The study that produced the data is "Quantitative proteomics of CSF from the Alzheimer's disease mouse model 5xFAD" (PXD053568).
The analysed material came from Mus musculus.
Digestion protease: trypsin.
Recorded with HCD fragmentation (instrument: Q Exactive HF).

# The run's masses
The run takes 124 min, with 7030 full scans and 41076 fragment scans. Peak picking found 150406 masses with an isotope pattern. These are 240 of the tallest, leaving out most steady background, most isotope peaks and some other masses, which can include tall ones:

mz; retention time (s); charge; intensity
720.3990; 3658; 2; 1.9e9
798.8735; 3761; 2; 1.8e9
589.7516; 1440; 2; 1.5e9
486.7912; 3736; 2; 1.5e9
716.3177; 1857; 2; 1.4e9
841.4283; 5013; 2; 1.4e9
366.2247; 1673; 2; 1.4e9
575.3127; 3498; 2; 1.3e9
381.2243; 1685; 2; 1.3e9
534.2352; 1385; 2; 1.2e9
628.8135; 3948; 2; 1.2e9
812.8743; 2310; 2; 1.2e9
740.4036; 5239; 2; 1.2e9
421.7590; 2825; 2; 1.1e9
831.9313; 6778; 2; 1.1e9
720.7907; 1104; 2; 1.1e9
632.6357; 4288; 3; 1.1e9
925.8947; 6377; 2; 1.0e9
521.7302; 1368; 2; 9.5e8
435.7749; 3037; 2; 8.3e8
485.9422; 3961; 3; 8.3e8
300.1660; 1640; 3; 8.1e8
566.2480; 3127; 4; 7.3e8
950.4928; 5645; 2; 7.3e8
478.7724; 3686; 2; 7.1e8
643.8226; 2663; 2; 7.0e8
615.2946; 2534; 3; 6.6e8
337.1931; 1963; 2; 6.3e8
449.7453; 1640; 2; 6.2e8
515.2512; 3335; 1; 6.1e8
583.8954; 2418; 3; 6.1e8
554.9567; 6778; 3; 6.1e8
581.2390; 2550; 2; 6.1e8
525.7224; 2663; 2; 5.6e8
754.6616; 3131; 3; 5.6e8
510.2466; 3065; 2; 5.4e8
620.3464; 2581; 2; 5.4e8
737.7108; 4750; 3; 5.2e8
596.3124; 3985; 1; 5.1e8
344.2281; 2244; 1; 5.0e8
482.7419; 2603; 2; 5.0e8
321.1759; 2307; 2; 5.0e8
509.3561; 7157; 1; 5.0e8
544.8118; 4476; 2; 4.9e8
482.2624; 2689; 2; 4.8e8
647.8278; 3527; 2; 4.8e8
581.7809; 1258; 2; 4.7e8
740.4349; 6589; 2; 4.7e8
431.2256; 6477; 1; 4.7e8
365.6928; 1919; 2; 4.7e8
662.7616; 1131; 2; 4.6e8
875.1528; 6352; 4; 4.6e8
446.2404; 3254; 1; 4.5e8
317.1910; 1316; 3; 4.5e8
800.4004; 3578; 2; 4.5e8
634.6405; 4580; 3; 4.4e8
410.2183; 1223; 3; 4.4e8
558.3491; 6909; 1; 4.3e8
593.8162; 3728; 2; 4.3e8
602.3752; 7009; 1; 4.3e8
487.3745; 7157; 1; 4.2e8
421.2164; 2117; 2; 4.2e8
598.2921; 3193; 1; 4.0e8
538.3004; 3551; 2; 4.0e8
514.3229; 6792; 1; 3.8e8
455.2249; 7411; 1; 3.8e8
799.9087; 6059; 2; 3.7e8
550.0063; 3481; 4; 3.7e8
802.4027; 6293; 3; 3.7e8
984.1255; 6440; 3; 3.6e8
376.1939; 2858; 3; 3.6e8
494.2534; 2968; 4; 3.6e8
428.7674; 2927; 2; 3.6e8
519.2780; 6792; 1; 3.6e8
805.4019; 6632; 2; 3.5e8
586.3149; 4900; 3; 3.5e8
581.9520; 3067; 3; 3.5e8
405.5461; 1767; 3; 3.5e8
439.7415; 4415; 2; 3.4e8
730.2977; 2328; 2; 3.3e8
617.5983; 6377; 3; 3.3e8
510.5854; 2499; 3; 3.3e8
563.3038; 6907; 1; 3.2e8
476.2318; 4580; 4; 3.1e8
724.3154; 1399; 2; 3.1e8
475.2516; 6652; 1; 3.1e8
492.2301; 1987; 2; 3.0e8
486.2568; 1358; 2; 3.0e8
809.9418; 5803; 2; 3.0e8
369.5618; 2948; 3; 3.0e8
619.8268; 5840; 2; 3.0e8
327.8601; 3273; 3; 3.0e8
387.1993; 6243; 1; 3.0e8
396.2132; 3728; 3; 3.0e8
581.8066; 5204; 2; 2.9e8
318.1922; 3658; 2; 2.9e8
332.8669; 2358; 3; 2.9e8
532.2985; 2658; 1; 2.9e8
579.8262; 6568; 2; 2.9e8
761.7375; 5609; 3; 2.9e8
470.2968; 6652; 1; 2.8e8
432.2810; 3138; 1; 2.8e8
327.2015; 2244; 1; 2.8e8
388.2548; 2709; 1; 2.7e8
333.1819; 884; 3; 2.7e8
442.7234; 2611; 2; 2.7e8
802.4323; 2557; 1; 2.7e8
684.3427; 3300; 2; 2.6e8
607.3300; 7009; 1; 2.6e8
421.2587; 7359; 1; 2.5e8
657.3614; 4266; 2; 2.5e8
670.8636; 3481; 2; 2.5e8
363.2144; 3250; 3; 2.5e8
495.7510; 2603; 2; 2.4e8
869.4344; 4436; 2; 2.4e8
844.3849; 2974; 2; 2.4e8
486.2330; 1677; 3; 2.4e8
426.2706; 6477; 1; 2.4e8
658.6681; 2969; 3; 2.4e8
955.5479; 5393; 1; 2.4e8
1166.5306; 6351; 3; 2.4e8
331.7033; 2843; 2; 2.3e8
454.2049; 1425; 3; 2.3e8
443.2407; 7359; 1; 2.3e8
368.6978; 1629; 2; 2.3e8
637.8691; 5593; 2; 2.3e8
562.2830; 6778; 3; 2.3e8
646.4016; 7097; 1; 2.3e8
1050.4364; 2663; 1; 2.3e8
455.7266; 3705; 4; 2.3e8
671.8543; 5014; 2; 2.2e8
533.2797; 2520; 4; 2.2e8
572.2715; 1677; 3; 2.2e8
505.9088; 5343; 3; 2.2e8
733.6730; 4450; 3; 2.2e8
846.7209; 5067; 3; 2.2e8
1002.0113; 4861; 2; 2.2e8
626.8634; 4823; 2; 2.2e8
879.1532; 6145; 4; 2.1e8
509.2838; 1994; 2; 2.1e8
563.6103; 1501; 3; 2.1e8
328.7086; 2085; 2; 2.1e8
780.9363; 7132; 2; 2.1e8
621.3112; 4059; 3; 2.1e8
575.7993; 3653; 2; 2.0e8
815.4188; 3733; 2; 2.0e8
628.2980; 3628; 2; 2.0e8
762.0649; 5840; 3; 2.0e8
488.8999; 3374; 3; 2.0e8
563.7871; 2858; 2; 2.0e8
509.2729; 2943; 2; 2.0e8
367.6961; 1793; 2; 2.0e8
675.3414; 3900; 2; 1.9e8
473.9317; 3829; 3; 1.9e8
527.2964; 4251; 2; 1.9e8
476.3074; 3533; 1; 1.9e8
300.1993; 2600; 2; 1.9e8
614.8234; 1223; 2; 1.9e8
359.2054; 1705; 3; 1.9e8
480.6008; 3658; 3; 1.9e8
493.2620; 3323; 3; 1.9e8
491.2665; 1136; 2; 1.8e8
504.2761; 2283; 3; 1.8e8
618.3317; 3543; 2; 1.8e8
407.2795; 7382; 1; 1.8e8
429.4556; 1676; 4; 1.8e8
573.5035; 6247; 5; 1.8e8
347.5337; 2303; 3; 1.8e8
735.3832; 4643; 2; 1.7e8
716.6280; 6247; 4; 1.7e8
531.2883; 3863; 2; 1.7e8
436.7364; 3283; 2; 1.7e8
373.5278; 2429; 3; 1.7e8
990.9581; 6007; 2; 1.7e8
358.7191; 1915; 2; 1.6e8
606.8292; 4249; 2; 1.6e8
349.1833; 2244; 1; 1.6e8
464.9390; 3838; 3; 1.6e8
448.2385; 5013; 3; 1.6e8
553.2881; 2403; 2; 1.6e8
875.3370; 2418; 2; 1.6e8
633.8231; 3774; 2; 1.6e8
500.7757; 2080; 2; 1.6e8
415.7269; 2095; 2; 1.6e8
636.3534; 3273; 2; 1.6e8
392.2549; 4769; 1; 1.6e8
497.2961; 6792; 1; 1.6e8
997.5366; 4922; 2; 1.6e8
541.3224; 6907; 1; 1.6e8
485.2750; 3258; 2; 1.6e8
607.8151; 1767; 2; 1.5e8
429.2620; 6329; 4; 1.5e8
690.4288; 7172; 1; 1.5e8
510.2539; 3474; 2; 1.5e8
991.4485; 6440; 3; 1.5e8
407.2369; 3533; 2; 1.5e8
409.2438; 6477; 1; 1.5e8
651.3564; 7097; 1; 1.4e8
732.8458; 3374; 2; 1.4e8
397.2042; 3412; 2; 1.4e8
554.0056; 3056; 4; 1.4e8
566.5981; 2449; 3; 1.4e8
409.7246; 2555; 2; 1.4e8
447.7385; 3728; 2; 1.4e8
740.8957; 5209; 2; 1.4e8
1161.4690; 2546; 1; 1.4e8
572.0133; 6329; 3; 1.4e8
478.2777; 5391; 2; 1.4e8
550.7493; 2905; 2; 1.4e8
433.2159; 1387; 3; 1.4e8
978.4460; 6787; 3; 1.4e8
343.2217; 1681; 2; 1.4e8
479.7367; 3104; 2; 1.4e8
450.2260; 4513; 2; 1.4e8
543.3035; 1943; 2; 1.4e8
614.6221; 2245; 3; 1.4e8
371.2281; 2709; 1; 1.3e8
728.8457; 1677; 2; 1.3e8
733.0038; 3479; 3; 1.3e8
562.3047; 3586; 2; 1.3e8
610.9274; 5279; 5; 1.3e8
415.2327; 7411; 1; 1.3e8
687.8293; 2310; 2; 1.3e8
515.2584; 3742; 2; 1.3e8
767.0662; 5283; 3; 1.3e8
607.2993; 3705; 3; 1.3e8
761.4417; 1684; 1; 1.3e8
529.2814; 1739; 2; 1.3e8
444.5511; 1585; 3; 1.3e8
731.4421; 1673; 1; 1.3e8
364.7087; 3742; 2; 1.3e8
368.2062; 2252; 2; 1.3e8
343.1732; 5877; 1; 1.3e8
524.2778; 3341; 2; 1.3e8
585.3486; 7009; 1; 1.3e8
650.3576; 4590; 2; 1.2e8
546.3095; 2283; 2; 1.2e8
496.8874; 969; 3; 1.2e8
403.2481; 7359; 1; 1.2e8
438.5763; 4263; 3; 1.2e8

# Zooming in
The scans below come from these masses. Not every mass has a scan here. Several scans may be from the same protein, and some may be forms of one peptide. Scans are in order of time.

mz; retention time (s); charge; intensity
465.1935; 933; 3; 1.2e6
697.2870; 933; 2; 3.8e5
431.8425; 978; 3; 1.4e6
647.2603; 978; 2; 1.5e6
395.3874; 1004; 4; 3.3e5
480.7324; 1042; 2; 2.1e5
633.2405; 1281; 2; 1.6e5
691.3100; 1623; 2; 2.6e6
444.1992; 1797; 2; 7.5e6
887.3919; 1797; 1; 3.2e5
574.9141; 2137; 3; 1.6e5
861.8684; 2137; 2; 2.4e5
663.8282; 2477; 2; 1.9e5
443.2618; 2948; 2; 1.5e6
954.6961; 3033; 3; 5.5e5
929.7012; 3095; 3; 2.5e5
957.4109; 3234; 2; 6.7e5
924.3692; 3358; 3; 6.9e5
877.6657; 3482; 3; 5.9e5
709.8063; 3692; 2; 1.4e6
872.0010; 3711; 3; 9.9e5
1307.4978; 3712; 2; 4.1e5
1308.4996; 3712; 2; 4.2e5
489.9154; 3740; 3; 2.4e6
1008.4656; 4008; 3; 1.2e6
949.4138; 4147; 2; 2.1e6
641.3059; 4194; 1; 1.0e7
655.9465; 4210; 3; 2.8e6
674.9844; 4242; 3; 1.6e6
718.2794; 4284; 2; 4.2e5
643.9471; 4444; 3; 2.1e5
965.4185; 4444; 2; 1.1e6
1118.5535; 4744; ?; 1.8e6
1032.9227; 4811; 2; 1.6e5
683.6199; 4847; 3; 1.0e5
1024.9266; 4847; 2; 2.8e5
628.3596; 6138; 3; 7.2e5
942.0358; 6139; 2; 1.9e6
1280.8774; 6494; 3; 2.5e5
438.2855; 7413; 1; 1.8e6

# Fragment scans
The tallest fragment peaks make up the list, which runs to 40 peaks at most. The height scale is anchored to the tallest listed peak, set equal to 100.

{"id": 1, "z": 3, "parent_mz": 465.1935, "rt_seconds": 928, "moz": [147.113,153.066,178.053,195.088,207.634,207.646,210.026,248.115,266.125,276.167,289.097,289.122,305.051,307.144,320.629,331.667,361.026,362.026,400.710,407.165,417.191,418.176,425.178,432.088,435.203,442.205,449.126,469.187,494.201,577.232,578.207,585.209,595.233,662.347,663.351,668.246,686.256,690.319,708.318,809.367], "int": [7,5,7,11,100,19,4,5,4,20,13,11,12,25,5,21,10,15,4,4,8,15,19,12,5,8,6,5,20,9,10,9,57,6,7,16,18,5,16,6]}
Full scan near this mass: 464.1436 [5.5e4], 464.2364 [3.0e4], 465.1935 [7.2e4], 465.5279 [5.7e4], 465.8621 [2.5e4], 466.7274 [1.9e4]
Peak annotations: 147.113 y1 | 195.088 b2 | 307.144 y2 | 407.165 b4-H2O | 417.191 y3-H2O | 418.176 y3-NH3 | 425.178 b4 | 435.203 y3 | 449.126 internal C[Carbamidomethyl]QC[Carbamidomethyl] | 578.207 y4-NH3 | 585.209 b5 | 595.233 y4 | 668.246 b6-H2O | 686.256 b6 | 708.318 y5 | 809.367 y6
Proposed sequence: HGTEC[Carbamidomethyl]TLC[Carbamidomethyl]QC[Carbamidomethyl]K
P(correct): 99%
From: Protein kinase C-binding protein NELL2 (Nell2, Q61220)

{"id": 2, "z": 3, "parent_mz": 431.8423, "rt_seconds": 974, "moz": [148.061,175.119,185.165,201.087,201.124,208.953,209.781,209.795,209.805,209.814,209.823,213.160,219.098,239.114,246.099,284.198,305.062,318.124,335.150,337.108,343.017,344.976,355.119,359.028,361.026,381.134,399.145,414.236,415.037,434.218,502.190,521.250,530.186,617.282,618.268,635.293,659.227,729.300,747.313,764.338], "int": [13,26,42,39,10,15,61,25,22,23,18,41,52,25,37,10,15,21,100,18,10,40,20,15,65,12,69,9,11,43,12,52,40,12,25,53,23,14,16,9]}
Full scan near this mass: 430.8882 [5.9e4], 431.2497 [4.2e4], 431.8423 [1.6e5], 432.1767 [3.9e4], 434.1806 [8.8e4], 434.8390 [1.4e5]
Peak annotations: 175.119 y1 | 239.114 b2 | 318.124 y2-NH3 | 335.150 y2 | 381.134 b3-H2O | 399.145 b3 | 434.218 y3 | 502.190 a4 | 521.250 y4 | 530.186 b4 | 617.282 y5-H2O | 618.268 y5-NH3 | 635.293 y5 | 659.227 b5 | 747.313 y6-NH3 | 764.338 y6
Proposed sequence: HTC[Carbamidomethyl]MENSVC[Carbamidomethyl]R
P(correct): 99%
From: Protein kinase C-binding protein NELL2 (Nell2, Q61220)

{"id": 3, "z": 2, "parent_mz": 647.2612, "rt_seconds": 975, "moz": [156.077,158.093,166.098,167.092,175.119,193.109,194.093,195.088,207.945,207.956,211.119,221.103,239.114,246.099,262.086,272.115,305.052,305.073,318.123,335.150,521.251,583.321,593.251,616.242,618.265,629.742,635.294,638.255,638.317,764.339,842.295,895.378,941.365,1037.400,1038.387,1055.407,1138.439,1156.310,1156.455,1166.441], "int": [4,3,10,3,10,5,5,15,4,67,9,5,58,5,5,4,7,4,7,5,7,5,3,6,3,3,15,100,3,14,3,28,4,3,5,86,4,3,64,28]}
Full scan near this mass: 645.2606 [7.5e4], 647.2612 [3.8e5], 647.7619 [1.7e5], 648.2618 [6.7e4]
The same neutral mass as scan 2, at another charge and at about the same time. Shared peaks include scan 2's b2, y1, y2, y4, y5 and y6.
Peak annotations: 158.093 y1-NH3 | 175.119 y1 | 211.119 a2 | 221.103 b2-H2O | 239.114 b2 | 262.086 internal TC[Carbamidomethyl] | 318.123 y2-NH3 | 335.150 y2 | 521.251 y4 | 618.265 y5-NH3 | 635.294 y5 | 638.255 precursor-H2O++ | 764.339 y6 | 842.295 b7-H2O | 895.378 y7 | 941.365 b8-H2O | 1037.400 y8-H2O | 1038.387 y8-NH3 | 1055.407 y8 | 1138.439 y9-H2O | 1156.455 y9
Proposed sequence: HTC[Carbamidomethyl]MENSVC[Carbamidomethyl]R
P(correct): 99%
From: Protein kinase C-binding protein NELL2 (Nell2, Q61220)

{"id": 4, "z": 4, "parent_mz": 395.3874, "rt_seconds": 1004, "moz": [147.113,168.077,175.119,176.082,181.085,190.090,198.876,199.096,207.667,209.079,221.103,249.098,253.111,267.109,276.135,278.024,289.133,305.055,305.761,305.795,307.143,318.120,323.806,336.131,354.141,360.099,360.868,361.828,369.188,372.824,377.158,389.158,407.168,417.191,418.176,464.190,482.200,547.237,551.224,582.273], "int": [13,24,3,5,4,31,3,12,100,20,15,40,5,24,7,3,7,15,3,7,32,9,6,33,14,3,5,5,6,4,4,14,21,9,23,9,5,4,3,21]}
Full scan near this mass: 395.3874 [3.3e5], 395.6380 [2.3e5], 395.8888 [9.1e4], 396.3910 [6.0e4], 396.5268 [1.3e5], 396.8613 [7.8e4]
Peak annotations: none
Proposed sequence: no confident match

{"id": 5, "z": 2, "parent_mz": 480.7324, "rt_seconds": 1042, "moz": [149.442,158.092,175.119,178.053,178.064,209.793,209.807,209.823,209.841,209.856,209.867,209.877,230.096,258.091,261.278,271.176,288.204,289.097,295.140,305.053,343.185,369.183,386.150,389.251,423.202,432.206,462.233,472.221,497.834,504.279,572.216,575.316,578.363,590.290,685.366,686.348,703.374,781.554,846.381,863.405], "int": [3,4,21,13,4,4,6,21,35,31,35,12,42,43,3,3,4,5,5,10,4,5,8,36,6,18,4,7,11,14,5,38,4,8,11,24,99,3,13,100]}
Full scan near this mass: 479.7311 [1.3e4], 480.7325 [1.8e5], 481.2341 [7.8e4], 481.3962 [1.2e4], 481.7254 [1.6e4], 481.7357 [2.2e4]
Peak annotations: 158.092 y1-NH3 | 175.119 y1 | 230.096 a2 | 258.091 b2 | 271.176 y2-NH3 | 288.204 y2 | 289.097 internal C[Carbamidomethyl]Q | 343.185 y6-H2O++ | 386.150 b3 | 389.251 y3 | 423.202 y7-H2O++ | 432.206 y7++ | 472.221 precursor-NH3++ | 504.279 y4 | 572.216 b5 | 575.316 y5 | 685.366 y6-H2O | 686.348 y6-NH3 | 703.374 y6 | 846.381 y7-NH3 | 863.405 y7
Proposed sequence: PC[Carbamidomethyl]QADTIR
P(correct): 99%
From: Protein kinase C-binding protein NELL2 (Nell2, Q61220)

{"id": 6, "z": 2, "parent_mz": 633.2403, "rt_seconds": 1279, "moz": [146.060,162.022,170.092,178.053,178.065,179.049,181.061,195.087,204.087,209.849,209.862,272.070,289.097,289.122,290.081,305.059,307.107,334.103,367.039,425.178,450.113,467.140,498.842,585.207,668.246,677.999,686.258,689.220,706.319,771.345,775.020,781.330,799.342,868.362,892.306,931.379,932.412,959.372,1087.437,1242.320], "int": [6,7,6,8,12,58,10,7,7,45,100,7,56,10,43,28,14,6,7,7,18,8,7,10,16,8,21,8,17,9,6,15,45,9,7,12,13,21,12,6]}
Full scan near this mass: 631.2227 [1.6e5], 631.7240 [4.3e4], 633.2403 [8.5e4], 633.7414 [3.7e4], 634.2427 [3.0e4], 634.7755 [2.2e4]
Compared with scan 1, the neutral mass is about 128.09 Da lighter. Recurring here: that scan's b2, b4, b5 and b6. Moved by the same mass: that scan's y2 to 179.049 (y1 here), y3 to 307.107 (y2 here), y4 to 467.140 (y3 here).
Peak annotations: 179.049 y1 | 195.087 b2 | 289.097 y2-H2O | 290.081 y2-NH3 | 307.107 y2 | 425.178 b4 | 450.113 y3-NH3 | 467.140 y3 | 585.207 b5 | 668.246 b6-H2O | 686.258 b6 | 771.345 a7 | 781.330 b7-H2O | 799.342 b7 | 931.379 a8 | 959.372 b8 | 1087.437 b9
Proposed sequence: HGTEC[Carbamidomethyl]TLC[Carbamidomethyl]QC[Carbamidomethyl]
P(correct): 99%
From: Protein kinase C-binding protein NELL2 (Nell2, Q61220)

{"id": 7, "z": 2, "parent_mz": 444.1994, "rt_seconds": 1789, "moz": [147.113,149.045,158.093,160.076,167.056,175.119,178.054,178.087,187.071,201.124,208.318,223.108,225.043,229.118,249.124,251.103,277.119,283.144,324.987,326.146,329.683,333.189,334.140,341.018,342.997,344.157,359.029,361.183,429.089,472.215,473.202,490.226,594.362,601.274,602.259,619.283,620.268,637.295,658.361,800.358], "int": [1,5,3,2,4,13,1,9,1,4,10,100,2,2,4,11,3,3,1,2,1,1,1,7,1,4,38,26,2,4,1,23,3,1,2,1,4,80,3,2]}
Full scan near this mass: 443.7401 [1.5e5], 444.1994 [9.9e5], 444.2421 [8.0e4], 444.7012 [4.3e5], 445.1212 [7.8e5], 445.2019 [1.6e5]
Peak annotations: 158.093 y1-NH3 | 175.119 y1 | 187.071 internal EG | 223.108 a2 | 249.124 internal FE-CO | 251.103 b2 | 277.119 internal FE | 334.140 internal FEG | 344.157 y3-NH3 | 361.183 y3 | 472.215 y4-H2O | 473.202 y4-NH3 | 490.226 y4 | 619.283 y5-H2O | 620.268 y5-NH3 | 637.295 y5 | 800.358 y6
Proposed sequence: SYFEGER
P(correct): 99%
From: Protein kinase C-binding protein NELL2 (Nell2, Q61220)

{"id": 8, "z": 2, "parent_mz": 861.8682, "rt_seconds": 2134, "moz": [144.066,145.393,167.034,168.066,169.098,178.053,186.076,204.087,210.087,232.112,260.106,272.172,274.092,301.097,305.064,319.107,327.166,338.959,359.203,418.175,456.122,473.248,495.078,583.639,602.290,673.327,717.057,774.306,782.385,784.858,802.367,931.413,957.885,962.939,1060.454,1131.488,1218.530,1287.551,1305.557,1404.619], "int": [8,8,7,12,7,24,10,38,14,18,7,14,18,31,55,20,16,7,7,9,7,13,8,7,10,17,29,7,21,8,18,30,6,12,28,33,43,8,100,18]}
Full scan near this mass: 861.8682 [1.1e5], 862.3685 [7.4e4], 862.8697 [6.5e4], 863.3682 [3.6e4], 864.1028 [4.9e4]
Peak annotations: 232.112 internal C[Carbamidomethyl]V-CO | 260.106 internal C[Carbamidomethyl]V | 272.172 y2 | 301.097 b3-H2O | 319.107 b3 | 359.203 y3 | 418.175 b4 | 473.248 y4 | 602.290 y5 | 673.327 y6 | 774.306 b8-H2O | 802.367 y7 | 931.413 y8 | 1060.454 y9 | 1131.488 y10 | 1218.530 y11 | 1287.551 y12-H2O | 1305.557 y12 | 1404.619 y13
Proposed sequence: GTC[Carbamidomethyl]VSSAEEEAENSPR
P(correct): 99%
From: Ephrin type-A receptor 7 (Epha7, Q61772)

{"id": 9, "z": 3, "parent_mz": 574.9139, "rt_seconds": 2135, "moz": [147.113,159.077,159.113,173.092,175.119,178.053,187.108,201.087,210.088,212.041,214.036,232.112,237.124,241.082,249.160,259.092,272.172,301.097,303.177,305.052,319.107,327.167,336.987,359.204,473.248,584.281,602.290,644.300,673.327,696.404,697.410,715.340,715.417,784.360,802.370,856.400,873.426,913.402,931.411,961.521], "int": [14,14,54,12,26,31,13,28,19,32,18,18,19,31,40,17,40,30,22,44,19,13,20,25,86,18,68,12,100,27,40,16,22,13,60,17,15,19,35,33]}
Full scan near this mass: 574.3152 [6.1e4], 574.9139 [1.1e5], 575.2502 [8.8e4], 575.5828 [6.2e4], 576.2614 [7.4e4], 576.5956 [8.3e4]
Same neutral mass as scan 8, at another charge and at about the same time. Shared peaks include that scan's b3, y2, y3, y4, y5, y6, y7 and y8.
Peak annotations: 159.077 b2 | 159.113 internal VS-CO | 173.092 internal AE-CO | 175.119 y1 | 187.108 internal VS | 201.087 internal AE | 241.082 internal EE-H2O | 259.092 internal EE | 272.172 y2 | 301.097 b3-H2O | 319.107 b3 | 359.204 y3 | 473.248 y4 | 584.281 y5-H2O | 602.290 y5 | 673.327 y6 | 784.360 y7-H2O | 802.370 y7 | 913.402 y8-H2O | 931.411 y8
Proposed sequence: GTC[Carbamidomethyl]VSSAEEEAENSPR
P(correct): 99%
From: Ephrin type-A receptor 7 (Epha7, Q61772)

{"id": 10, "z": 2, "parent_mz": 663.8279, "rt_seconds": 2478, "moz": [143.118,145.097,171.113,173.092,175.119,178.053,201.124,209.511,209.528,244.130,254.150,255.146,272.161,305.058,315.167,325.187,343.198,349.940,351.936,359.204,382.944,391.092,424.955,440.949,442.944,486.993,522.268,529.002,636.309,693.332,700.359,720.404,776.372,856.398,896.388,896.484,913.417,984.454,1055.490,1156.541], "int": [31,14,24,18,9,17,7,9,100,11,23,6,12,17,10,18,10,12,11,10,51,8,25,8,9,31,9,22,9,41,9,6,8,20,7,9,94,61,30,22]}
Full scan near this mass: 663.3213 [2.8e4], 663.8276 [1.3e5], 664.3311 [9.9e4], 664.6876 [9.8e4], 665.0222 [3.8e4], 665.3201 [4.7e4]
Peak annotations: 143.118 a2 | 145.097 internal TA-CO | 171.113 b2 | 173.092 internal TA | 175.119 y1 | 201.124 internal VT | 244.130 internal TAA | 254.150 b3-H2O | 255.146 y2-NH3 | 272.161 b3 | 325.187 b4-H2O | 343.198 b4 | 359.204 y3 | 522.268 y4 | 636.309 y5 | 693.332 y6 | 856.398 y7 | 896.388 y8-NH3 | 913.417 y8 | 984.454 y9 | 1055.490 b11 | 1156.541 y11
Proposed sequence: AVTAAGYGNYSPR
P(correct): 99%
From: Ephrin type-A receptor 7 (Epha7, Q61772)

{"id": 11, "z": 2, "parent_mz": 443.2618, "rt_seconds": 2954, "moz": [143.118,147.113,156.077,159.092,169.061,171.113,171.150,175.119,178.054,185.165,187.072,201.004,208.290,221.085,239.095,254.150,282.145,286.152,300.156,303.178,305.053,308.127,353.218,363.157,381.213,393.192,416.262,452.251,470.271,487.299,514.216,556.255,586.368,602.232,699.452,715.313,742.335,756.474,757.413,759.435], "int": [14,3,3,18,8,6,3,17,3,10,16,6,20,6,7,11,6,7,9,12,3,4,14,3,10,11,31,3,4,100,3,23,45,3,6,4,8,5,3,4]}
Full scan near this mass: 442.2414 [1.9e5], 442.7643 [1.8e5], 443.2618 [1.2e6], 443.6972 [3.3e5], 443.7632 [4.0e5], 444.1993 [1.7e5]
Peak annotations: 143.118 internal GL-CO | 169.061 b2-H2O | 171.113 internal GL | 175.119 y1 | 187.072 b2 | 282.145 b3-H2O | 286.152 y2-NH3 | 300.156 b3 | 303.178 y2 | 381.213 b4-H2O | 416.262 y3 | 452.251 b5-H2O | 470.271 y4-NH3 | 487.299 y4 | 586.368 y5 | 699.452 y6 | 756.474 y7
Proposed sequence: EGLVALQR
P(correct): 99%
From: Lipopolysaccharide-binding protein (Lbp, Q61805)

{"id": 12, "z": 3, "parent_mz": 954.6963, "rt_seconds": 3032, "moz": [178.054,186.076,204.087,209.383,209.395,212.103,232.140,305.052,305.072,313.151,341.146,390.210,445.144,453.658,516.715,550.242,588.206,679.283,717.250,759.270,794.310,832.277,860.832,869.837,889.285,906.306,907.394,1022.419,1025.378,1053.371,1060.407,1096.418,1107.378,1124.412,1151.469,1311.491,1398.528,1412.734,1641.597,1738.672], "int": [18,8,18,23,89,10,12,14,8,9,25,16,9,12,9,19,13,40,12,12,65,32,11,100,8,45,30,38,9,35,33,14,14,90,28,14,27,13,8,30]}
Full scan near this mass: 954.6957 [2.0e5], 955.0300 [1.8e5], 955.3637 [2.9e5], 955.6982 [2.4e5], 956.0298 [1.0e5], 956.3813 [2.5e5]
Peak annotations: 212.103 internal PGG | 232.140 y2 | 341.146 internal PGGE | 390.210 y4 | 445.144 b8-NH3++ | 453.658 b8++ | 550.242 y5 | 588.206 b5 | 679.283 y6 | 759.270 b7 | 794.310 y7 | 860.832 y16-H2O++ | 869.837 y16++ | 889.285 b8-NH3 | 906.306 b8 | 907.394 y8 | 1022.419 y9 | 1025.378 a9 | 1053.371 b9 | 1060.407 b10-CH4SO | 1096.418 a10 | 1107.378 b10-NH3 | 1124.412 b10 | 1151.469 y10 | 1311.491 y11 | 1398.528 y12 | 1738.672 y16
Proposed sequence: DGYHDNGM[Oxidation]FAPGGESC[Carbamidomethyl]EDIDEC[Carbamidomethyl]GTGR
P(correct): 99%
From: Protein kinase C-binding protein NELL2 (Nell2, Q61220)

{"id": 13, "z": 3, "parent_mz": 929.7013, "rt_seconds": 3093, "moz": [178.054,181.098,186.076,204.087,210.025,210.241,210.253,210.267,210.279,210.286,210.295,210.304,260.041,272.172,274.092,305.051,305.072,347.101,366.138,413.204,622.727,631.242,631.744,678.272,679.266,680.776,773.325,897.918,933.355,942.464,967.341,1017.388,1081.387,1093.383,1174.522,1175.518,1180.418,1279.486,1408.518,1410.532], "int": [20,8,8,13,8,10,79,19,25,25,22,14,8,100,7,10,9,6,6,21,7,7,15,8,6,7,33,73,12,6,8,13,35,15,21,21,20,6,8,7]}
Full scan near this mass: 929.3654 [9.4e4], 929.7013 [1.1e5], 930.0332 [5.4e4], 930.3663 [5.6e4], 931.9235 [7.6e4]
Peak annotations: 272.172 y2 | 413.204 internal PTVD | 631.242 b10-H2O++ | 631.744 b10-H2O++ isotope | 678.272 b5 | 680.776 b11-H2O++ | 773.325 y6 | 933.355 y7 | 967.341 b7 | 1017.388 b8-CH4SO | 1081.387 b8 | 1093.383 y8 | 1180.418 y9 | 1279.486 b10 | 1408.518 y11
Proposed sequence: RM[Oxidation]VC[Carbamidomethyl]DC[Carbamidomethyl]ENPTVDLSC[Carbamidomethyl]C[Carbamidomethyl]PEC[Carbamidomethyl]DPR via the M+1 peak
P(correct): 90%
From: Protein kinase C-binding protein NELL2 (Nell2, Q61220)

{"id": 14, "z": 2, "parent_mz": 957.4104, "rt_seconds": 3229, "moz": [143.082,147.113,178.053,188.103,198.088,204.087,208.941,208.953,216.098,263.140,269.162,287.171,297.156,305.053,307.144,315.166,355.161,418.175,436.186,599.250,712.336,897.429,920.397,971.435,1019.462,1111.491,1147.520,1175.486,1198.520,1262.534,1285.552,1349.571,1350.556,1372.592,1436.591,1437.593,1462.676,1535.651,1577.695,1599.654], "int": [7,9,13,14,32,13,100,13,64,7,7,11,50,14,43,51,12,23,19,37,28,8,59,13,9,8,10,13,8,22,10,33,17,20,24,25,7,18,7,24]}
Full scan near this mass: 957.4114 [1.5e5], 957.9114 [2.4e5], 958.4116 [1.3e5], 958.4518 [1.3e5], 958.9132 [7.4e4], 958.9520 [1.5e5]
Peak annotations: 147.113 y1 | 188.103 a2 | 198.088 b2-H2O | 216.098 b2 | 263.140 internal VY | 287.171 a3 | 297.156 b3-H2O | 307.144 y2 | 315.166 b3 | 418.175 y3-H2O | 436.186 y3 | 599.250 y4 | 712.336 y5 | 971.435 y7 | 1111.491 y9-CH4SO | 1175.486 y9 | 1198.520 y10-CH4SO | 1262.534 y10 | 1285.552 y11-CH4SO | 1372.592 y12-CH4SO | 1436.591 y12 | 1437.593 y12 isotope | 1535.651 y13-CH4SO | 1599.654 y13
Proposed sequence: NTVYSSSGM[Oxidation]C[Carbamidomethyl]VLYEC[Carbamidomethyl]K
P(correct): 99%
From: Protein kinase C-binding protein NELL2 (Nell2, Q61220)

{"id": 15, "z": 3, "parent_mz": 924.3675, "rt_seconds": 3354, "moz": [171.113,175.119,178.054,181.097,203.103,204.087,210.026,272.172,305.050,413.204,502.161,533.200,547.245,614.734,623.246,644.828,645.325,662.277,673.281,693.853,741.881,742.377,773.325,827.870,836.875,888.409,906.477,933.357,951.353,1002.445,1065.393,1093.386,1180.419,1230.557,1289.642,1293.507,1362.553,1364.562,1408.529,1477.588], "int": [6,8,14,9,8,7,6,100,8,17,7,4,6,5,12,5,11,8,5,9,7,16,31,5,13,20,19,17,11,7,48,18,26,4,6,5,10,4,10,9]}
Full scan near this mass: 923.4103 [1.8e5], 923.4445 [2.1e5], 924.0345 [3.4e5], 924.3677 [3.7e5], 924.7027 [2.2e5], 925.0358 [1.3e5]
Peak annotations: 175.119 y1 | 272.172 y2 | 413.204 internal PTVD | 502.161 internal PEC[Carbamidomethyl]D | 533.200 b8++ | 547.245 b4 | 623.246 b10-H2O++ | 662.277 b5 | 773.325 y6 | 933.357 y7 | 951.353 b7 | 1065.393 b8 | 1093.386 y8 | 1180.419 y9 | 1293.507 y10 | 1362.553 b11 | 1408.529 y11 | 1477.588 b12
Proposed sequence: RMVC[Carbamidomethyl]DC[Carbamidomethyl]ENPTVDLSC[Carbamidomethyl]C[Carbamidomethyl]PEC[Carbamidomethyl]DPR via the M+1 peak
P(correct): 99%
From: Protein kinase C-binding protein NELL2 (Nell2, Q61220)

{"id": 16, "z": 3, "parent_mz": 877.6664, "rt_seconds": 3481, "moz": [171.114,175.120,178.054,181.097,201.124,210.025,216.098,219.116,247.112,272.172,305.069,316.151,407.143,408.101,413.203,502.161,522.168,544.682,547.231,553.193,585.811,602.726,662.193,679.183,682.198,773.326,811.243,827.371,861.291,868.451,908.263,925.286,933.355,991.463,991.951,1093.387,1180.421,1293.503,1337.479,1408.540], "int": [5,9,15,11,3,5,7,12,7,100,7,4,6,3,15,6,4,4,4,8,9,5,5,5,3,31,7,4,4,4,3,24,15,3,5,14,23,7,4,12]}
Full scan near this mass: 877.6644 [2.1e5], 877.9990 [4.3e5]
Peak annotations: 175.120 y1 | 201.124 internal TV | 219.116 a2 | 247.112 b2 | 272.172 y2 | 316.151 internal TVD | 407.143 b3 | 408.101 internal SC[Carbamidomethyl]C[Carbamidomethyl] | 413.203 internal PTVD | 502.161 internal PEC[Carbamidomethyl]D | 522.168 b4 | 547.231 y4 | 682.198 b5 | 773.326 y6 | 811.243 b6 | 861.291 b7-CH4SO | 908.263 b7-NH3 | 925.286 b7 | 933.355 y7 | 1093.387 y8 | 1180.421 y9 | 1293.503 y10 | 1337.479 b11 | 1408.540 y11
Proposed sequence: M[Oxidation]VC[Carbamidomethyl]DC[Carbamidomethyl]ENPTVDLSC[Carbamidomethyl]C[Carbamidomethyl]PEC[Carbamidomethyl]DPR via the M+1 peak
P(correct): 99%
From: Protein kinase C-binding protein NELL2 (Nell2, Q61220)

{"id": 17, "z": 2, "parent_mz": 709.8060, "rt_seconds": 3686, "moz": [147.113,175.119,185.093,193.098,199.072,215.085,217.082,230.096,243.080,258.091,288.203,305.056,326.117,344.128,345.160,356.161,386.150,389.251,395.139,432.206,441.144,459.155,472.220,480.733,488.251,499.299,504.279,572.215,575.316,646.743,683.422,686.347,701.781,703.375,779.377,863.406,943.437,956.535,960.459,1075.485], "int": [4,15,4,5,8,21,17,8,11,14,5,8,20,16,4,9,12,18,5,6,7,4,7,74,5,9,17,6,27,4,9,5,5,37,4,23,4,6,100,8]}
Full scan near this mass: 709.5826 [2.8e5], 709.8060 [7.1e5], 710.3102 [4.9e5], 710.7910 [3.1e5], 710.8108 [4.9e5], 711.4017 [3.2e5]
Relative to scan 5, the neutral mass is about 458.15 Da heavier. Shared peaks include that scan's y1, y2, y3, y4, y5, y6, y7 and y7++.
Peak annotations: 175.119 y1 | 199.072 internal TD-H2O | 215.085 a2 | 217.082 internal TD | 230.096 internal PC[Carbamidomethyl]-CO | 243.080 b2 | 258.091 internal PC[Carbamidomethyl] | 288.203 y2 | 326.117 b3-H2O | 344.128 b3 | 386.150 internal PC[Carbamidomethyl]Q | 389.251 y3 | 432.206 y7++ | 441.144 b4-H2O | 459.155 b4 | 472.220 y8-NH3++ | 480.733 y8++ | 504.279 y4 | 572.215 internal PC[Carbamidomethyl]QAD | 575.316 y5 | 686.347 y6-NH3 | 703.375 y6 | 863.406 y7 | 943.437 y8-NH3 | 960.459 y8 | 1075.485 y9
Proposed sequence: C[Pyro-carbamidomethyl]VTDPC[Carbamidomethyl]QADTIR
P(correct): 75%
From: Protein kinase C-binding protein NELL2 (Nell2, Q61220), if the peptide is right

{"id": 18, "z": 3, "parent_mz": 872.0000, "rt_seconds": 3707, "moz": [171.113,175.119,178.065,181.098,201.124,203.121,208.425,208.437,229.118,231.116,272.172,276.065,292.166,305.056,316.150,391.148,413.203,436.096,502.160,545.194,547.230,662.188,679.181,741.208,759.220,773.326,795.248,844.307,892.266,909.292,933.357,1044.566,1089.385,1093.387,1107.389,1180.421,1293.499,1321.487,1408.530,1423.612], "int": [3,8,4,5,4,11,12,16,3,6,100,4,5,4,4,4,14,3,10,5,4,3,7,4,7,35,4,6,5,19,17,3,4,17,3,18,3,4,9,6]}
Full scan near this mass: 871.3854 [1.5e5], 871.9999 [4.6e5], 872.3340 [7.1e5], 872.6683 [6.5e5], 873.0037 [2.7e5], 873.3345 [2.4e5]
Peak annotations: 175.119 y1 | 201.124 internal TV | 203.121 a2 | 229.118 internal DL | 231.116 b2 | 272.172 y2 | 276.065 internal C[Carbamidomethyl]D | 316.150 internal TVD | 391.148 b3 | 413.203 internal PTVD | 436.096 internal C[Carbamidomethyl]DC[Carbamidomethyl] | 502.160 internal PEC[Carbamidomethyl]D | 547.230 y4 | 773.326 y6 | 795.248 b6 | 892.266 b7-NH3 | 909.292 b7 | 933.357 y7 | 1089.385 b9-H2O | 1093.387 y8 | 1107.389 b9 | 1180.421 y9 | 1293.499 y10 | 1321.487 b11 | 1408.530 y11
Proposed sequence: MVC[Carbamidomethyl]DC[Carbamidomethyl]ENPTVDLSC[Carbamidomethyl]C[Carbamidomethyl]PEC[Carbamidomethyl]DPR
P(correct): 99%
From: Protein kinase C-binding protein NELL2 (Nell2, Q61220)

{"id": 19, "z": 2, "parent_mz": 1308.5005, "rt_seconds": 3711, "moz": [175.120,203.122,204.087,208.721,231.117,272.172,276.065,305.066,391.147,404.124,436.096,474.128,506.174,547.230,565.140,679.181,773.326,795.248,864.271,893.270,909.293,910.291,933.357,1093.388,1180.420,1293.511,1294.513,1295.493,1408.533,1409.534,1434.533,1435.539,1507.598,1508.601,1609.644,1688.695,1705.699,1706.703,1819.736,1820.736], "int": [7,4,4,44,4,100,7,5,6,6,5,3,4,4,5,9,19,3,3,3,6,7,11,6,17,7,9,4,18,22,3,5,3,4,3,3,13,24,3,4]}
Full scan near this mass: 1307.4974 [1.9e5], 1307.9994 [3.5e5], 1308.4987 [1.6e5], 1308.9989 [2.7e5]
Peak annotations: 175.120 y1 | 203.122 a2 | 231.117 b2 | 272.172 y2 | 276.065 internal C[Carbamidomethyl]D | 391.147 b3 | 404.124 internal C[Carbamidomethyl]EN | 436.096 internal C[Carbamidomethyl]DC[Carbamidomethyl] | 506.174 b4 | 547.230 y4 | 565.140 internal C[Carbamidomethyl]DC[Carbamidomethyl]E | 773.326 y6 | 795.248 b6 | 909.293 b7 | 910.291 b7 isotope | 933.357 y7 | 1093.388 y8 | 1180.420 y9 | 1293.511 y10 | 1294.513 y10 isotope | 1408.533 y11 | 1409.534 y11 isotope | 1507.598 y12 | 1508.601 y12 isotope | 1705.699 y14 | 1706.703 y14 isotope | 1819.736 y15 | 1820.736 y15 isotope
Proposed sequence: MVC[Carbamidomethyl]DC[Carbamidomethyl]ENPTVDLSC[Carbamidomethyl]C[Carbamidomethyl]PEC[Carbamidomethyl]DPR via the M+2 peak
P(correct): 99%
From: Protein kinase C-binding protein NELL2 (Nell2, Q61220)

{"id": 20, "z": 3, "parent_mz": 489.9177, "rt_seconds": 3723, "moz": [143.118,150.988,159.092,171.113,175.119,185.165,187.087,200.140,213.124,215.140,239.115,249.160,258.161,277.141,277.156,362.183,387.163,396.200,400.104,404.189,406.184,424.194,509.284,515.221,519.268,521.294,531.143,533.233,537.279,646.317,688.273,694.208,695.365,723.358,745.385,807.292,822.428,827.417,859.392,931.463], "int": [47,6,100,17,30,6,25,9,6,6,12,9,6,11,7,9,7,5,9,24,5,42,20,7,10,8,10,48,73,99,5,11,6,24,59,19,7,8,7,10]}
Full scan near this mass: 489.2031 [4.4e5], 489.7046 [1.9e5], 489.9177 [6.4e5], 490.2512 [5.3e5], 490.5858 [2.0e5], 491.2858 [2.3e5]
Peak annotations: 159.092 imm(W) | 175.119 y1 | 239.115 b2 | 362.183 b6++ | 387.163 y3-NH3 | 396.200 a4 | 404.189 y3 | 406.184 b4-H2O | 424.194 b4 | 509.284 a5 | 515.221 y4-H2O | 519.268 b5-H2O | 533.233 y4 | 537.279 b5 | 646.317 y5 | 695.365 a6 | 723.358 b6 | 745.385 y6 | 822.428 b7 | 931.463 y7
Proposed sequence: HTGQIWVLENDR
P(correct): 99%
From: Protein kinase C-binding protein NELL2 (Nell2, Q61220)

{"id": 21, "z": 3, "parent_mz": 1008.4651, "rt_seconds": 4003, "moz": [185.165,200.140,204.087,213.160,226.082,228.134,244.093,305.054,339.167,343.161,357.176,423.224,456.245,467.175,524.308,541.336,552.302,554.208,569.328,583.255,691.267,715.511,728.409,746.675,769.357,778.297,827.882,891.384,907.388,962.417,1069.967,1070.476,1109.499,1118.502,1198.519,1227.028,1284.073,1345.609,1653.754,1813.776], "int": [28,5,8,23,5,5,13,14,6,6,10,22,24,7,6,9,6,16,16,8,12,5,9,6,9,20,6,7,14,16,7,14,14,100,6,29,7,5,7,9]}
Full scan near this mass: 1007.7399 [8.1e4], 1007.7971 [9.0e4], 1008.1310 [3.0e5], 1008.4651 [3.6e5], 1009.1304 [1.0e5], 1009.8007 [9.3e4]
Peak annotations: 185.165 a2 | 200.140 internal NI-CO | 213.160 b2 | 226.082 internal EN-H2O | 228.134 internal NI | 244.093 internal EN | 339.167 internal ENI-H2O | 343.161 internal VEN | 357.176 internal ENI | 423.224 internal PPLD | 456.245 b4 | 467.175 y3 | 541.336 a5 | 552.302 b5-NH3 | 554.208 y4 | 569.328 b5 | 583.255 internal PPLDC[Carbamidomethyl] | 691.267 y5 | 769.357 b7-NH3 | 778.297 y6 | 891.384 y7 | 907.388 y15++ | 962.417 y8 | 1069.967 y18++ | 1070.476 y18++ isotope | 1109.499 y19-H2O++ | 1118.502 y19++ | 1198.519 y20++ | 1227.028 y21++ | 1653.754 y14 | 1813.776 y15
Proposed sequence: LVENIGC[Carbamidomethyl]PPLDC[Carbamidomethyl]PESHQIALSHSC[Carbamidomethyl]C[Carbamidomethyl]K via the M+2 peak
P(correct): 99%
From: Protein kinase C-binding protein NELL2 (Nell2, Q61220)

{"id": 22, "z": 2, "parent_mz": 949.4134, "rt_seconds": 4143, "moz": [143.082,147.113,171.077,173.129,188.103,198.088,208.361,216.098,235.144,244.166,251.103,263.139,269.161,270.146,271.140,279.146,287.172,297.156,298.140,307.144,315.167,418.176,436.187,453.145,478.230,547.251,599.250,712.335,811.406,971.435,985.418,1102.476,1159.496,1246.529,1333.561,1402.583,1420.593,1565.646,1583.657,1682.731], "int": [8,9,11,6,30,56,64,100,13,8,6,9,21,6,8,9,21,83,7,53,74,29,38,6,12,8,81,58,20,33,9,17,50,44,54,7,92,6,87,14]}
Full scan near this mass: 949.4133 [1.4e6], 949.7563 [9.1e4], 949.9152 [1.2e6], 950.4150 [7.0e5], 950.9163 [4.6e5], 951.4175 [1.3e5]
Compared with scan 14, this peptide measures about 15.99 Da lighter. Shared peaks include that scan's b2, b3, y1, y2, y3, y4, y5 and y7. Shifted by that mass: that scan's y9 to 1159.496, y10 to 1246.529, y12 to 1420.593, y13 to 1583.657.
Peak annotations: 147.113 y1 | 188.103 a2 | 198.088 b2-H2O | 216.098 b2 | 235.144 internal VY-CO | 251.103 internal YS | 263.139 internal VY | 287.172 a3 | 297.156 b3-H2O | 298.140 b3-NH3 | 307.144 y2 | 315.167 b3 | 418.176 y3-H2O | 436.187 y3 | 453.145 internal YEC[Carbamidomethyl] | 478.230 b4 | 547.251 b5-H2O | 599.250 y4 | 712.335 y5 | 811.406 y6 | 971.435 y7 | 1102.476 y8 | 1159.496 y9 | 1246.529 y10 | 1333.561 y11 | 1402.583 y12-H2O | 1420.593 y12 | 1565.646 y13-H2O | 1583.657 y13 | 1682.731 y14
Proposed sequence: NTVYSSSGMC[Carbamidomethyl]VLYEC[Carbamidomethyl]K
P(correct): 99%
From: Protein kinase C-binding protein NELL2 (Nell2, Q61220)

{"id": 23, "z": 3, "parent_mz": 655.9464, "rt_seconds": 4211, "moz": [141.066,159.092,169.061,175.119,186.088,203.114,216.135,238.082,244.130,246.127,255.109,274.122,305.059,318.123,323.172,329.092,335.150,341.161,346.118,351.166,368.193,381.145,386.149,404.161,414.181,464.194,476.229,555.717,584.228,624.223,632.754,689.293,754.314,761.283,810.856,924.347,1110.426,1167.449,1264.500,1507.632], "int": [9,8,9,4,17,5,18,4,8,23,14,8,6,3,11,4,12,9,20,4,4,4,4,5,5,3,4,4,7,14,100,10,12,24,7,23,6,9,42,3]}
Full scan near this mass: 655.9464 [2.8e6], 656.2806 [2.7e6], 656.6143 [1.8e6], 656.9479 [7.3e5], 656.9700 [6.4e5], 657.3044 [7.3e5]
Peak annotations: none
Proposed sequence: no reliable match

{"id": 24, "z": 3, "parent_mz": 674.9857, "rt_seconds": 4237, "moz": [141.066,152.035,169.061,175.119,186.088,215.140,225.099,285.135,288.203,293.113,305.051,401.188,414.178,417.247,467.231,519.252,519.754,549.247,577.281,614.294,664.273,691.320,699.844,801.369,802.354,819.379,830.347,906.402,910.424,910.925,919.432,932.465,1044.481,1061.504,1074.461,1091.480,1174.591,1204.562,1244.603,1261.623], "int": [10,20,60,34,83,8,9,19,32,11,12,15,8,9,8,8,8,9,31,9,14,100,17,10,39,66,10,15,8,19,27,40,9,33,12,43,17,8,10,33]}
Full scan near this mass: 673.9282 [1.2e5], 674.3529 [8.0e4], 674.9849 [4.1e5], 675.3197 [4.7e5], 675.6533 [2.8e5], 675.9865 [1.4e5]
Peak annotations: 169.061 b2-NH3 | 175.119 y1 | 186.088 b2 | 225.099 internal HS | 285.135 internal FH | 288.203 y2 | 293.113 internal YE | 401.188 y6-H2O++ | 414.178 internal EFH | 417.247 y3 | 577.281 y4 | 691.320 y5 | 699.844 y11++ | 801.369 y6-H2O | 802.354 y6-NH3 | 819.379 y6 | 910.424 y14-H2O++ | 910.925 y14-NH3++ | 919.432 y14++ | 932.465 y7 | 1044.481 y8-NH3 | 1061.504 y8 | 1074.461 b9-NH3 | 1091.480 b9 | 1174.591 y9 | 1204.562 b10 | 1244.603 y10-NH3 | 1261.623 y10
Proposed sequence: GQYEFHSLEIQNC[Carbamidomethyl]ELR
P(correct): 99%
From: Lipopolysaccharide-binding protein (Lbp, Q61805)

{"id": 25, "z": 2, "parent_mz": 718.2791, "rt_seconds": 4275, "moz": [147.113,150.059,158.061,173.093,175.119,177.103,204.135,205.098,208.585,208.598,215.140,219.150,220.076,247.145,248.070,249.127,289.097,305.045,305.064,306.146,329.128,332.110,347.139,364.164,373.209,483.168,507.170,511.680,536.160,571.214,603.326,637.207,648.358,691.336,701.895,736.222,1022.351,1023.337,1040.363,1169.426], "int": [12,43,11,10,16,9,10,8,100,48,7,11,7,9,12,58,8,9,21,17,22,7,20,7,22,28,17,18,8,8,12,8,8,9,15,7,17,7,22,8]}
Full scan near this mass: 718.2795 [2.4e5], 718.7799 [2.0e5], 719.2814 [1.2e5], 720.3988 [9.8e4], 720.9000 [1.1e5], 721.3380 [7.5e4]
Peak annotations: 150.059 y1 | 220.076 a2 | 248.070 b2 | 249.127 y2 | 306.146 internal TGF | 329.128 b3-H2O | 347.139 b3 | 507.170 b4 | 536.160 internal C[Carbamidomethyl]SC[Carbamidomethyl]Q | 736.222 b6-H2O | 1022.351 b9-H2O | 1023.337 b9-NH3 | 1040.363 b9 | 1169.426 b10-H2O
Proposed sequence: C[Carbamidomethyl]SVC[Carbamidomethyl]SC[Carbamidomethyl]QTGFVM
P(correct): 99%
From: Protein kinase C-binding protein NELL2 (Nell2, Q61220)

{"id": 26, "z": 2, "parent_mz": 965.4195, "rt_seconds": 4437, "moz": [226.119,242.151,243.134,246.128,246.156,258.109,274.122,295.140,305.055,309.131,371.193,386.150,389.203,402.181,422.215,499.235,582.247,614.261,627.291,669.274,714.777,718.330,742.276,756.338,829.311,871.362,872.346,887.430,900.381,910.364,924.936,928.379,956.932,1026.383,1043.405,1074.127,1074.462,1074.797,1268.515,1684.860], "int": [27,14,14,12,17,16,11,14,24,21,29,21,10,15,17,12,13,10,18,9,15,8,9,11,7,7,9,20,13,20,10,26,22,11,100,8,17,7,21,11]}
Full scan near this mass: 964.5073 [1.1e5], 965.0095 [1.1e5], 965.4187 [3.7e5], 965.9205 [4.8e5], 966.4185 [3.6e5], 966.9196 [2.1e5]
Peak annotations: 226.119 internal PQ | 242.151 internal LQ | 243.134 y2-H2O | 246.128 internal LC[Carbamidomethyl]-CO | 258.109 internal QE | 274.122 internal LC[Carbamidomethyl] | 309.131 b3 | 371.193 y3-H2O | 386.150 internal PQC[Carbamidomethyl] | 389.203 y3 | 402.181 internal QC[Carbamidomethyl]L | 422.215 b4 | 499.235 internal PQC[Carbamidomethyl]L | 582.247 b5 | 627.291 internal PQC[Carbamidomethyl]LQ | 714.777 b12++ | 742.276 b6 | 756.338 internal PQC[Carbamidomethyl]LQE | 829.311 b7 | 887.430 y7 | 900.381 a8 | 910.364 b8-H2O | 928.379 b8 | 1026.383 b9-NH3 | 1043.405 b9 | 1268.515 b11
Proposed sequence: NGHLC[Carbamidomethyl]C[Carbamidomethyl]SVDPQC[Carbamidomethyl]LQEL
P(correct): 99%
From: Protein kinase C-binding protein NELL2 (Nell2, Q61220)

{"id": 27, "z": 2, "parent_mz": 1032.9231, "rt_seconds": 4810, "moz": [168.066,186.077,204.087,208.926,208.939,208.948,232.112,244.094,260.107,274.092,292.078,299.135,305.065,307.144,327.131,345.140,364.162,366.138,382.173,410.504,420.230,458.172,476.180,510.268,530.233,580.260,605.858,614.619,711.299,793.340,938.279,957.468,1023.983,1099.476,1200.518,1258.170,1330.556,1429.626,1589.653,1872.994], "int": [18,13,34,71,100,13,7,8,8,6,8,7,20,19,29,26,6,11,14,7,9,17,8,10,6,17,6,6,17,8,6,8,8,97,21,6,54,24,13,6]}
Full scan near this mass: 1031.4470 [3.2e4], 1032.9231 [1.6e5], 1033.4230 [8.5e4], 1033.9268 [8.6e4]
Peak annotations: 244.094 b2 | 307.144 y2 | 327.131 b3-H2O | 345.140 b3 | 420.230 y3 | 458.172 b4-H2O | 476.180 b4 | 580.260 y4 | 1330.556 y11 | 1429.626 y12 | 1589.653 y13
Proposed sequence: ENTMC[Carbamidomethyl]VNTPGSFM[Oxidation]C[Carbamidomethyl]IC[Carbamidomethyl]K
P(correct): 55%
Also possible: ENTMC[Carbamidomethyl]VNTP[Oxidation]GSFMC[Carbamidomethyl]IC[Carbamidomethyl]K (40%)
From: Protein kinase C-binding protein NELL2 (Nell2, Q61220)

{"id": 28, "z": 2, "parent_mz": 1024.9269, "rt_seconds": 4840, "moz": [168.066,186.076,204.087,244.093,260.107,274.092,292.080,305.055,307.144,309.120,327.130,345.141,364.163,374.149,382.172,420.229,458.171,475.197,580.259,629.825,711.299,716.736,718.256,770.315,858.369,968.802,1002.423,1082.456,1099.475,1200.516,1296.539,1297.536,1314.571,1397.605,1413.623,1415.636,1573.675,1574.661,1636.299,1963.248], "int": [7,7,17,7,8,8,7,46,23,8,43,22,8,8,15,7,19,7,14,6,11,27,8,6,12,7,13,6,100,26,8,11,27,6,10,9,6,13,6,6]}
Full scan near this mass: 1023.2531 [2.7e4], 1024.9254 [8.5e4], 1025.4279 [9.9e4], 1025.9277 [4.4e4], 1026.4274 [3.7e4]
Peak annotations: 244.093 b2 | 260.107 internal C[Carbamidomethyl]V | 292.080 internal MC[Carbamidomethyl] | 307.144 y2 | 327.130 b3-H2O | 345.141 b3 | 374.149 internal C[Carbamidomethyl]VN | 420.229 y3 | 458.171 b4-H2O | 475.197 internal C[Carbamidomethyl]VNT | 580.259 y4 | 711.299 y5 | 718.256 b6-NH3 | 858.369 y6 | 1002.423 y8 | 1082.456 y9-NH3 | 1099.475 y9 | 1200.516 y10 | 1297.536 y11-NH3 | 1314.571 y11 | 1413.623 y12 | 1573.675 y13
Proposed sequence: ENTMC[Carbamidomethyl]VNTPGSFMC[Carbamidomethyl]IC[Carbamidomethyl]K
P(correct): 99%
From: Protein kinase C-binding protein NELL2 (Nell2, Q61220)

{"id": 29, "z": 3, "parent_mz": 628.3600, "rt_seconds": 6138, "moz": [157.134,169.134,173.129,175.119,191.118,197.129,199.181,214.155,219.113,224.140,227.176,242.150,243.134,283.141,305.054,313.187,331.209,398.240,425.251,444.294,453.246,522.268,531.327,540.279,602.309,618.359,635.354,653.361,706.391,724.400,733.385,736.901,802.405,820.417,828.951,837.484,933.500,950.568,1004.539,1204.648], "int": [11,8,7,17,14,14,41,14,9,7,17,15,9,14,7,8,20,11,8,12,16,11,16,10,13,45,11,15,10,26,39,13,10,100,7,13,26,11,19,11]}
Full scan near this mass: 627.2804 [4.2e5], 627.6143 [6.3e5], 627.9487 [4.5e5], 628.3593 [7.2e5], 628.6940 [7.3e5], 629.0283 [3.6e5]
Peak annotations: 175.119 y1 | 199.181 a2 | 227.176 b2 | 283.141 internal PGQ | 331.209 y3 | 444.294 y4 | 453.246 internal PGQGL | 531.327 y5 | 540.279 internal PGQGLS | 618.359 y6 | 733.385 y7 | 802.405 y8-H2O | 820.417 y8 | 828.951 y17++ | 933.500 y9 | 950.568 b10 | 1004.539 y10 | 1204.648 y12
Proposed sequence: LLPGQGLSLAISDSSIGVR
P(correct): 99%
From: Lipopolysaccharide-binding protein (Lbp, Q61805)

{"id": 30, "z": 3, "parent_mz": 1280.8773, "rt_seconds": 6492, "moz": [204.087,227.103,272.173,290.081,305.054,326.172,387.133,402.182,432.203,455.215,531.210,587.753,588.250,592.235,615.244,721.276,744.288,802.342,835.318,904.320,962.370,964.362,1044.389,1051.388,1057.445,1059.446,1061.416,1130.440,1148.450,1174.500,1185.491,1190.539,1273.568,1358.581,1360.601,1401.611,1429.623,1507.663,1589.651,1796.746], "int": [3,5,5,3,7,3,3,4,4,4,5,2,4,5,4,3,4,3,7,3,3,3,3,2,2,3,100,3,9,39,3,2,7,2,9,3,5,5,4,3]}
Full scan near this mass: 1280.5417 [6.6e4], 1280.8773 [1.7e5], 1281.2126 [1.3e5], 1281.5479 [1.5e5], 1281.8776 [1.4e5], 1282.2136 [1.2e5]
Peak annotations: 227.103 internal PE | 272.173 y2 | 290.081 internal EC[Carbamidomethyl] | 326.172 internal PEV | 387.133 internal C[Carbamidomethyl]PE | 402.182 b3 | 432.203 y3 | 455.215 internal PEVE | 531.210 y8++ | 587.753 y9++ | 588.250 b5 | 592.235 y4 | 615.244 internal PEVEC[Carbamidomethyl] | 721.276 y5 | 744.288 internal PEVEC[Carbamidomethyl]E | 802.342 b7 | 835.318 y6 | 962.370 b8 | 964.362 y7 | 1044.389 y8-NH3 | 1061.416 y8 | 1130.440 b9-H2O | 1148.450 b9 | 1174.500 y9 | 1273.568 y10 | 1358.581 b11 | 1360.601 y11 | 1429.623 b12 | 1507.663 y12 | 1589.651 b13 | 1796.746 y14
Proposed sequence: C[Carbamidomethyl]LQGEVDC[Carbamidomethyl]WPLAC[Carbamidomethyl]PEVEC[Carbamidomethyl]EFSVLPENEC[Carbamidomethyl]C[Carbamidomethyl]PR via the M+1 peak
P(correct): 99%
From: Protein kinase C-binding protein NELL2 (Nell2, Q61220)

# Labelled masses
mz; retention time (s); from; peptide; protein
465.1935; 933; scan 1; HGTEC[Carbamidomethyl]TLC[Carbamidomethyl]QC[Carbamidomethyl]K; Nell2
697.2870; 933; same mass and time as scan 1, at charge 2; HGTEC[Carbamidomethyl]TLC[Carbamidomethyl]QC[Carbamidomethyl]K; Nell2
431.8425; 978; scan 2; HTC[Carbamidomethyl]MENSVC[Carbamidomethyl]R; Nell2
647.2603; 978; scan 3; HTC[Carbamidomethyl]MENSVC[Carbamidomethyl]R; Nell2
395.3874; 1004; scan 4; not assigned; -
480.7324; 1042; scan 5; PC[Carbamidomethyl]QADTIR; Nell2
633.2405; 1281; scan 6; HGTEC[Carbamidomethyl]TLC[Carbamidomethyl]QC[Carbamidomethyl]; Nell2
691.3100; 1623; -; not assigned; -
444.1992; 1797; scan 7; SYFEGER; Nell2
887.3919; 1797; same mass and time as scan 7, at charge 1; SYFEGER; Nell2
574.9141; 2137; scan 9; GTC[Carbamidomethyl]VSSAEEEAENSPR; Epha7
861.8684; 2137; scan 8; GTC[Carbamidomethyl]VSSAEEEAENSPR; Epha7
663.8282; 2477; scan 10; AVTAAGYGNYSPR; Epha7
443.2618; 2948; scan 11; EGLVALQR; Lbp
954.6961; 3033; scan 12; DGYHDNGM[Oxidation]FAPGGESC[Carbamidomethyl]EDIDEC[Carbamidomethyl]GTGR; Nell2
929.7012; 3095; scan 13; RM[Oxidation]VC[Carbamidomethyl]DC[Carbamidomethyl]ENPTVDLSC[Carbamidomethyl]C[Carbamidomethyl]PEC[Carbamidomethyl]DPR via the M+1 peak; Nell2
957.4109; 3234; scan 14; NTVYSSSGM[Oxidation]C[Carbamidomethyl]VLYEC[Carbamidomethyl]K; Nell2
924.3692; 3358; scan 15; RMVC[Carbamidomethyl]DC[Carbamidomethyl]ENPTVDLSC[Carbamidomethyl]C[Carbamidomethyl]PEC[Carbamidomethyl]DPR via the M+1 peak; Nell2
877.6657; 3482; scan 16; M[Oxidation]VC[Carbamidomethyl]DC[Carbamidomethyl]ENPTVDLSC[Carbamidomethyl]C[Carbamidomethyl]PEC[Carbamidomethyl]DPR via the M+1 peak; Nell2
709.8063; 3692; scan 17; C[Pyro-carbamidomethyl]VTDPC[Carbamidomethyl]QADTIR (uncertain); Nell2, if the peptide is right
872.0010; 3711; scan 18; MVC[Carbamidomethyl]DC[Carbamidomethyl]ENPTVDLSC[Carbamidomethyl]C[Carbamidomethyl]PEC[Carbamidomethyl]DPR; Nell2
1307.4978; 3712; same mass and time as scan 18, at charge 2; MVC[Carbamidomethyl]DC[Carbamidomethyl]ENPTVDLSC[Carbamidomethyl]C[Carbamidomethyl]PEC[Carbamidomethyl]DPR; Nell2
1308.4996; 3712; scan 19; MVC[Carbamidomethyl]DC[Carbamidomethyl]ENPTVDLSC[Carbamidomethyl]C[Carbamidomethyl]PEC[Carbamidomethyl]DPR via the M+2 peak; Nell2
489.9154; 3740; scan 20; HTGQIWVLENDR; Nell2
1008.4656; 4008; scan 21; LVENIGC[Carbamidomethyl]PPLDC[Carbamidomethyl]PESHQIALSHSC[Carbamidomethyl]C[Carbamidomethyl]K via the M+2 peak; Nell2
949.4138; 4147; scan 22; NTVYSSSGMC[Carbamidomethyl]VLYEC[Carbamidomethyl]K; Nell2
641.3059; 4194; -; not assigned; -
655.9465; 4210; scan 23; not assigned; -
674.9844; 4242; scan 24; GQYEFHSLEIQNC[Carbamidomethyl]ELR; Lbp
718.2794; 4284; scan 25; C[Carbamidomethyl]SVC[Carbamidomethyl]SC[Carbamidomethyl]QTGFVM; Nell2
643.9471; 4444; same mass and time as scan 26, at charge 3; NGHLC[Carbamidomethyl]C[Carbamidomethyl]SVDPQC[Carbamidomethyl]LQEL; Nell2
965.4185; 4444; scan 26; NGHLC[Carbamidomethyl]C[Carbamidomethyl]SVDPQC[Carbamidomethyl]LQEL; Nell2
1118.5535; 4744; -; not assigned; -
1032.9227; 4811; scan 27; ENTMC[Carbamidomethyl]VNTPGSFM[Oxidation]C[Carbamidomethyl]IC[Carbamidomethyl]K (site uncertain); Nell2
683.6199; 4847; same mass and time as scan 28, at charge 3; ENTMC[Carbamidomethyl]VNTPGSFMC[Carbamidomethyl]IC[Carbamidomethyl]K; Nell2
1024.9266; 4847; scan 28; ENTMC[Carbamidomethyl]VNTPGSFMC[Carbamidomethyl]IC[Carbamidomethyl]K; Nell2
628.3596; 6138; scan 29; LLPGQGLSLAISDSSIGVR; Lbp
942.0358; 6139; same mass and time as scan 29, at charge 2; LLPGQGLSLAISDSSIGVR; Lbp
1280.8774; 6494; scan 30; C[Carbamidomethyl]LQGEVDC[Carbamidomethyl]WPLAC[Carbamidomethyl]PEVEC[Carbamidomethyl]EFSVLPENEC[Carbamidomethyl]C[Carbamidomethyl]PR via the M+1 peak; Nell2
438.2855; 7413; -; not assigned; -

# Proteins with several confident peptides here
- Scans 1, 2, 3, 5, 6, 7, 12, 13, 14, 15, 16, 18, 19, 20, 21, 22, 25, 26, 27, 28 and 30: 15 peptides of Protein kinase C-binding protein NELL2 (Nell2, Q61220). These scans cover residues 343-365, 371-396, 408-417, 456-472, 588-613, 651-674, 677-698, 727-757, 762-769 and 793-819 of its 819 residues. Scan 17 may belong here too.
- Scans 8, 9 and 10: 2 peptides of Ephrin type-A receptor 7 (Epha7, Q61772). These scans cover residues 232-247 and 517-529 of its 998 residues.
- Scans 11, 24 and 29: 3 peptides of Lipopolysaccharide-binding protein (Lbp, Q61805). These scans cover residues 45-52, 74-89 and 95-113 of its 481 residues.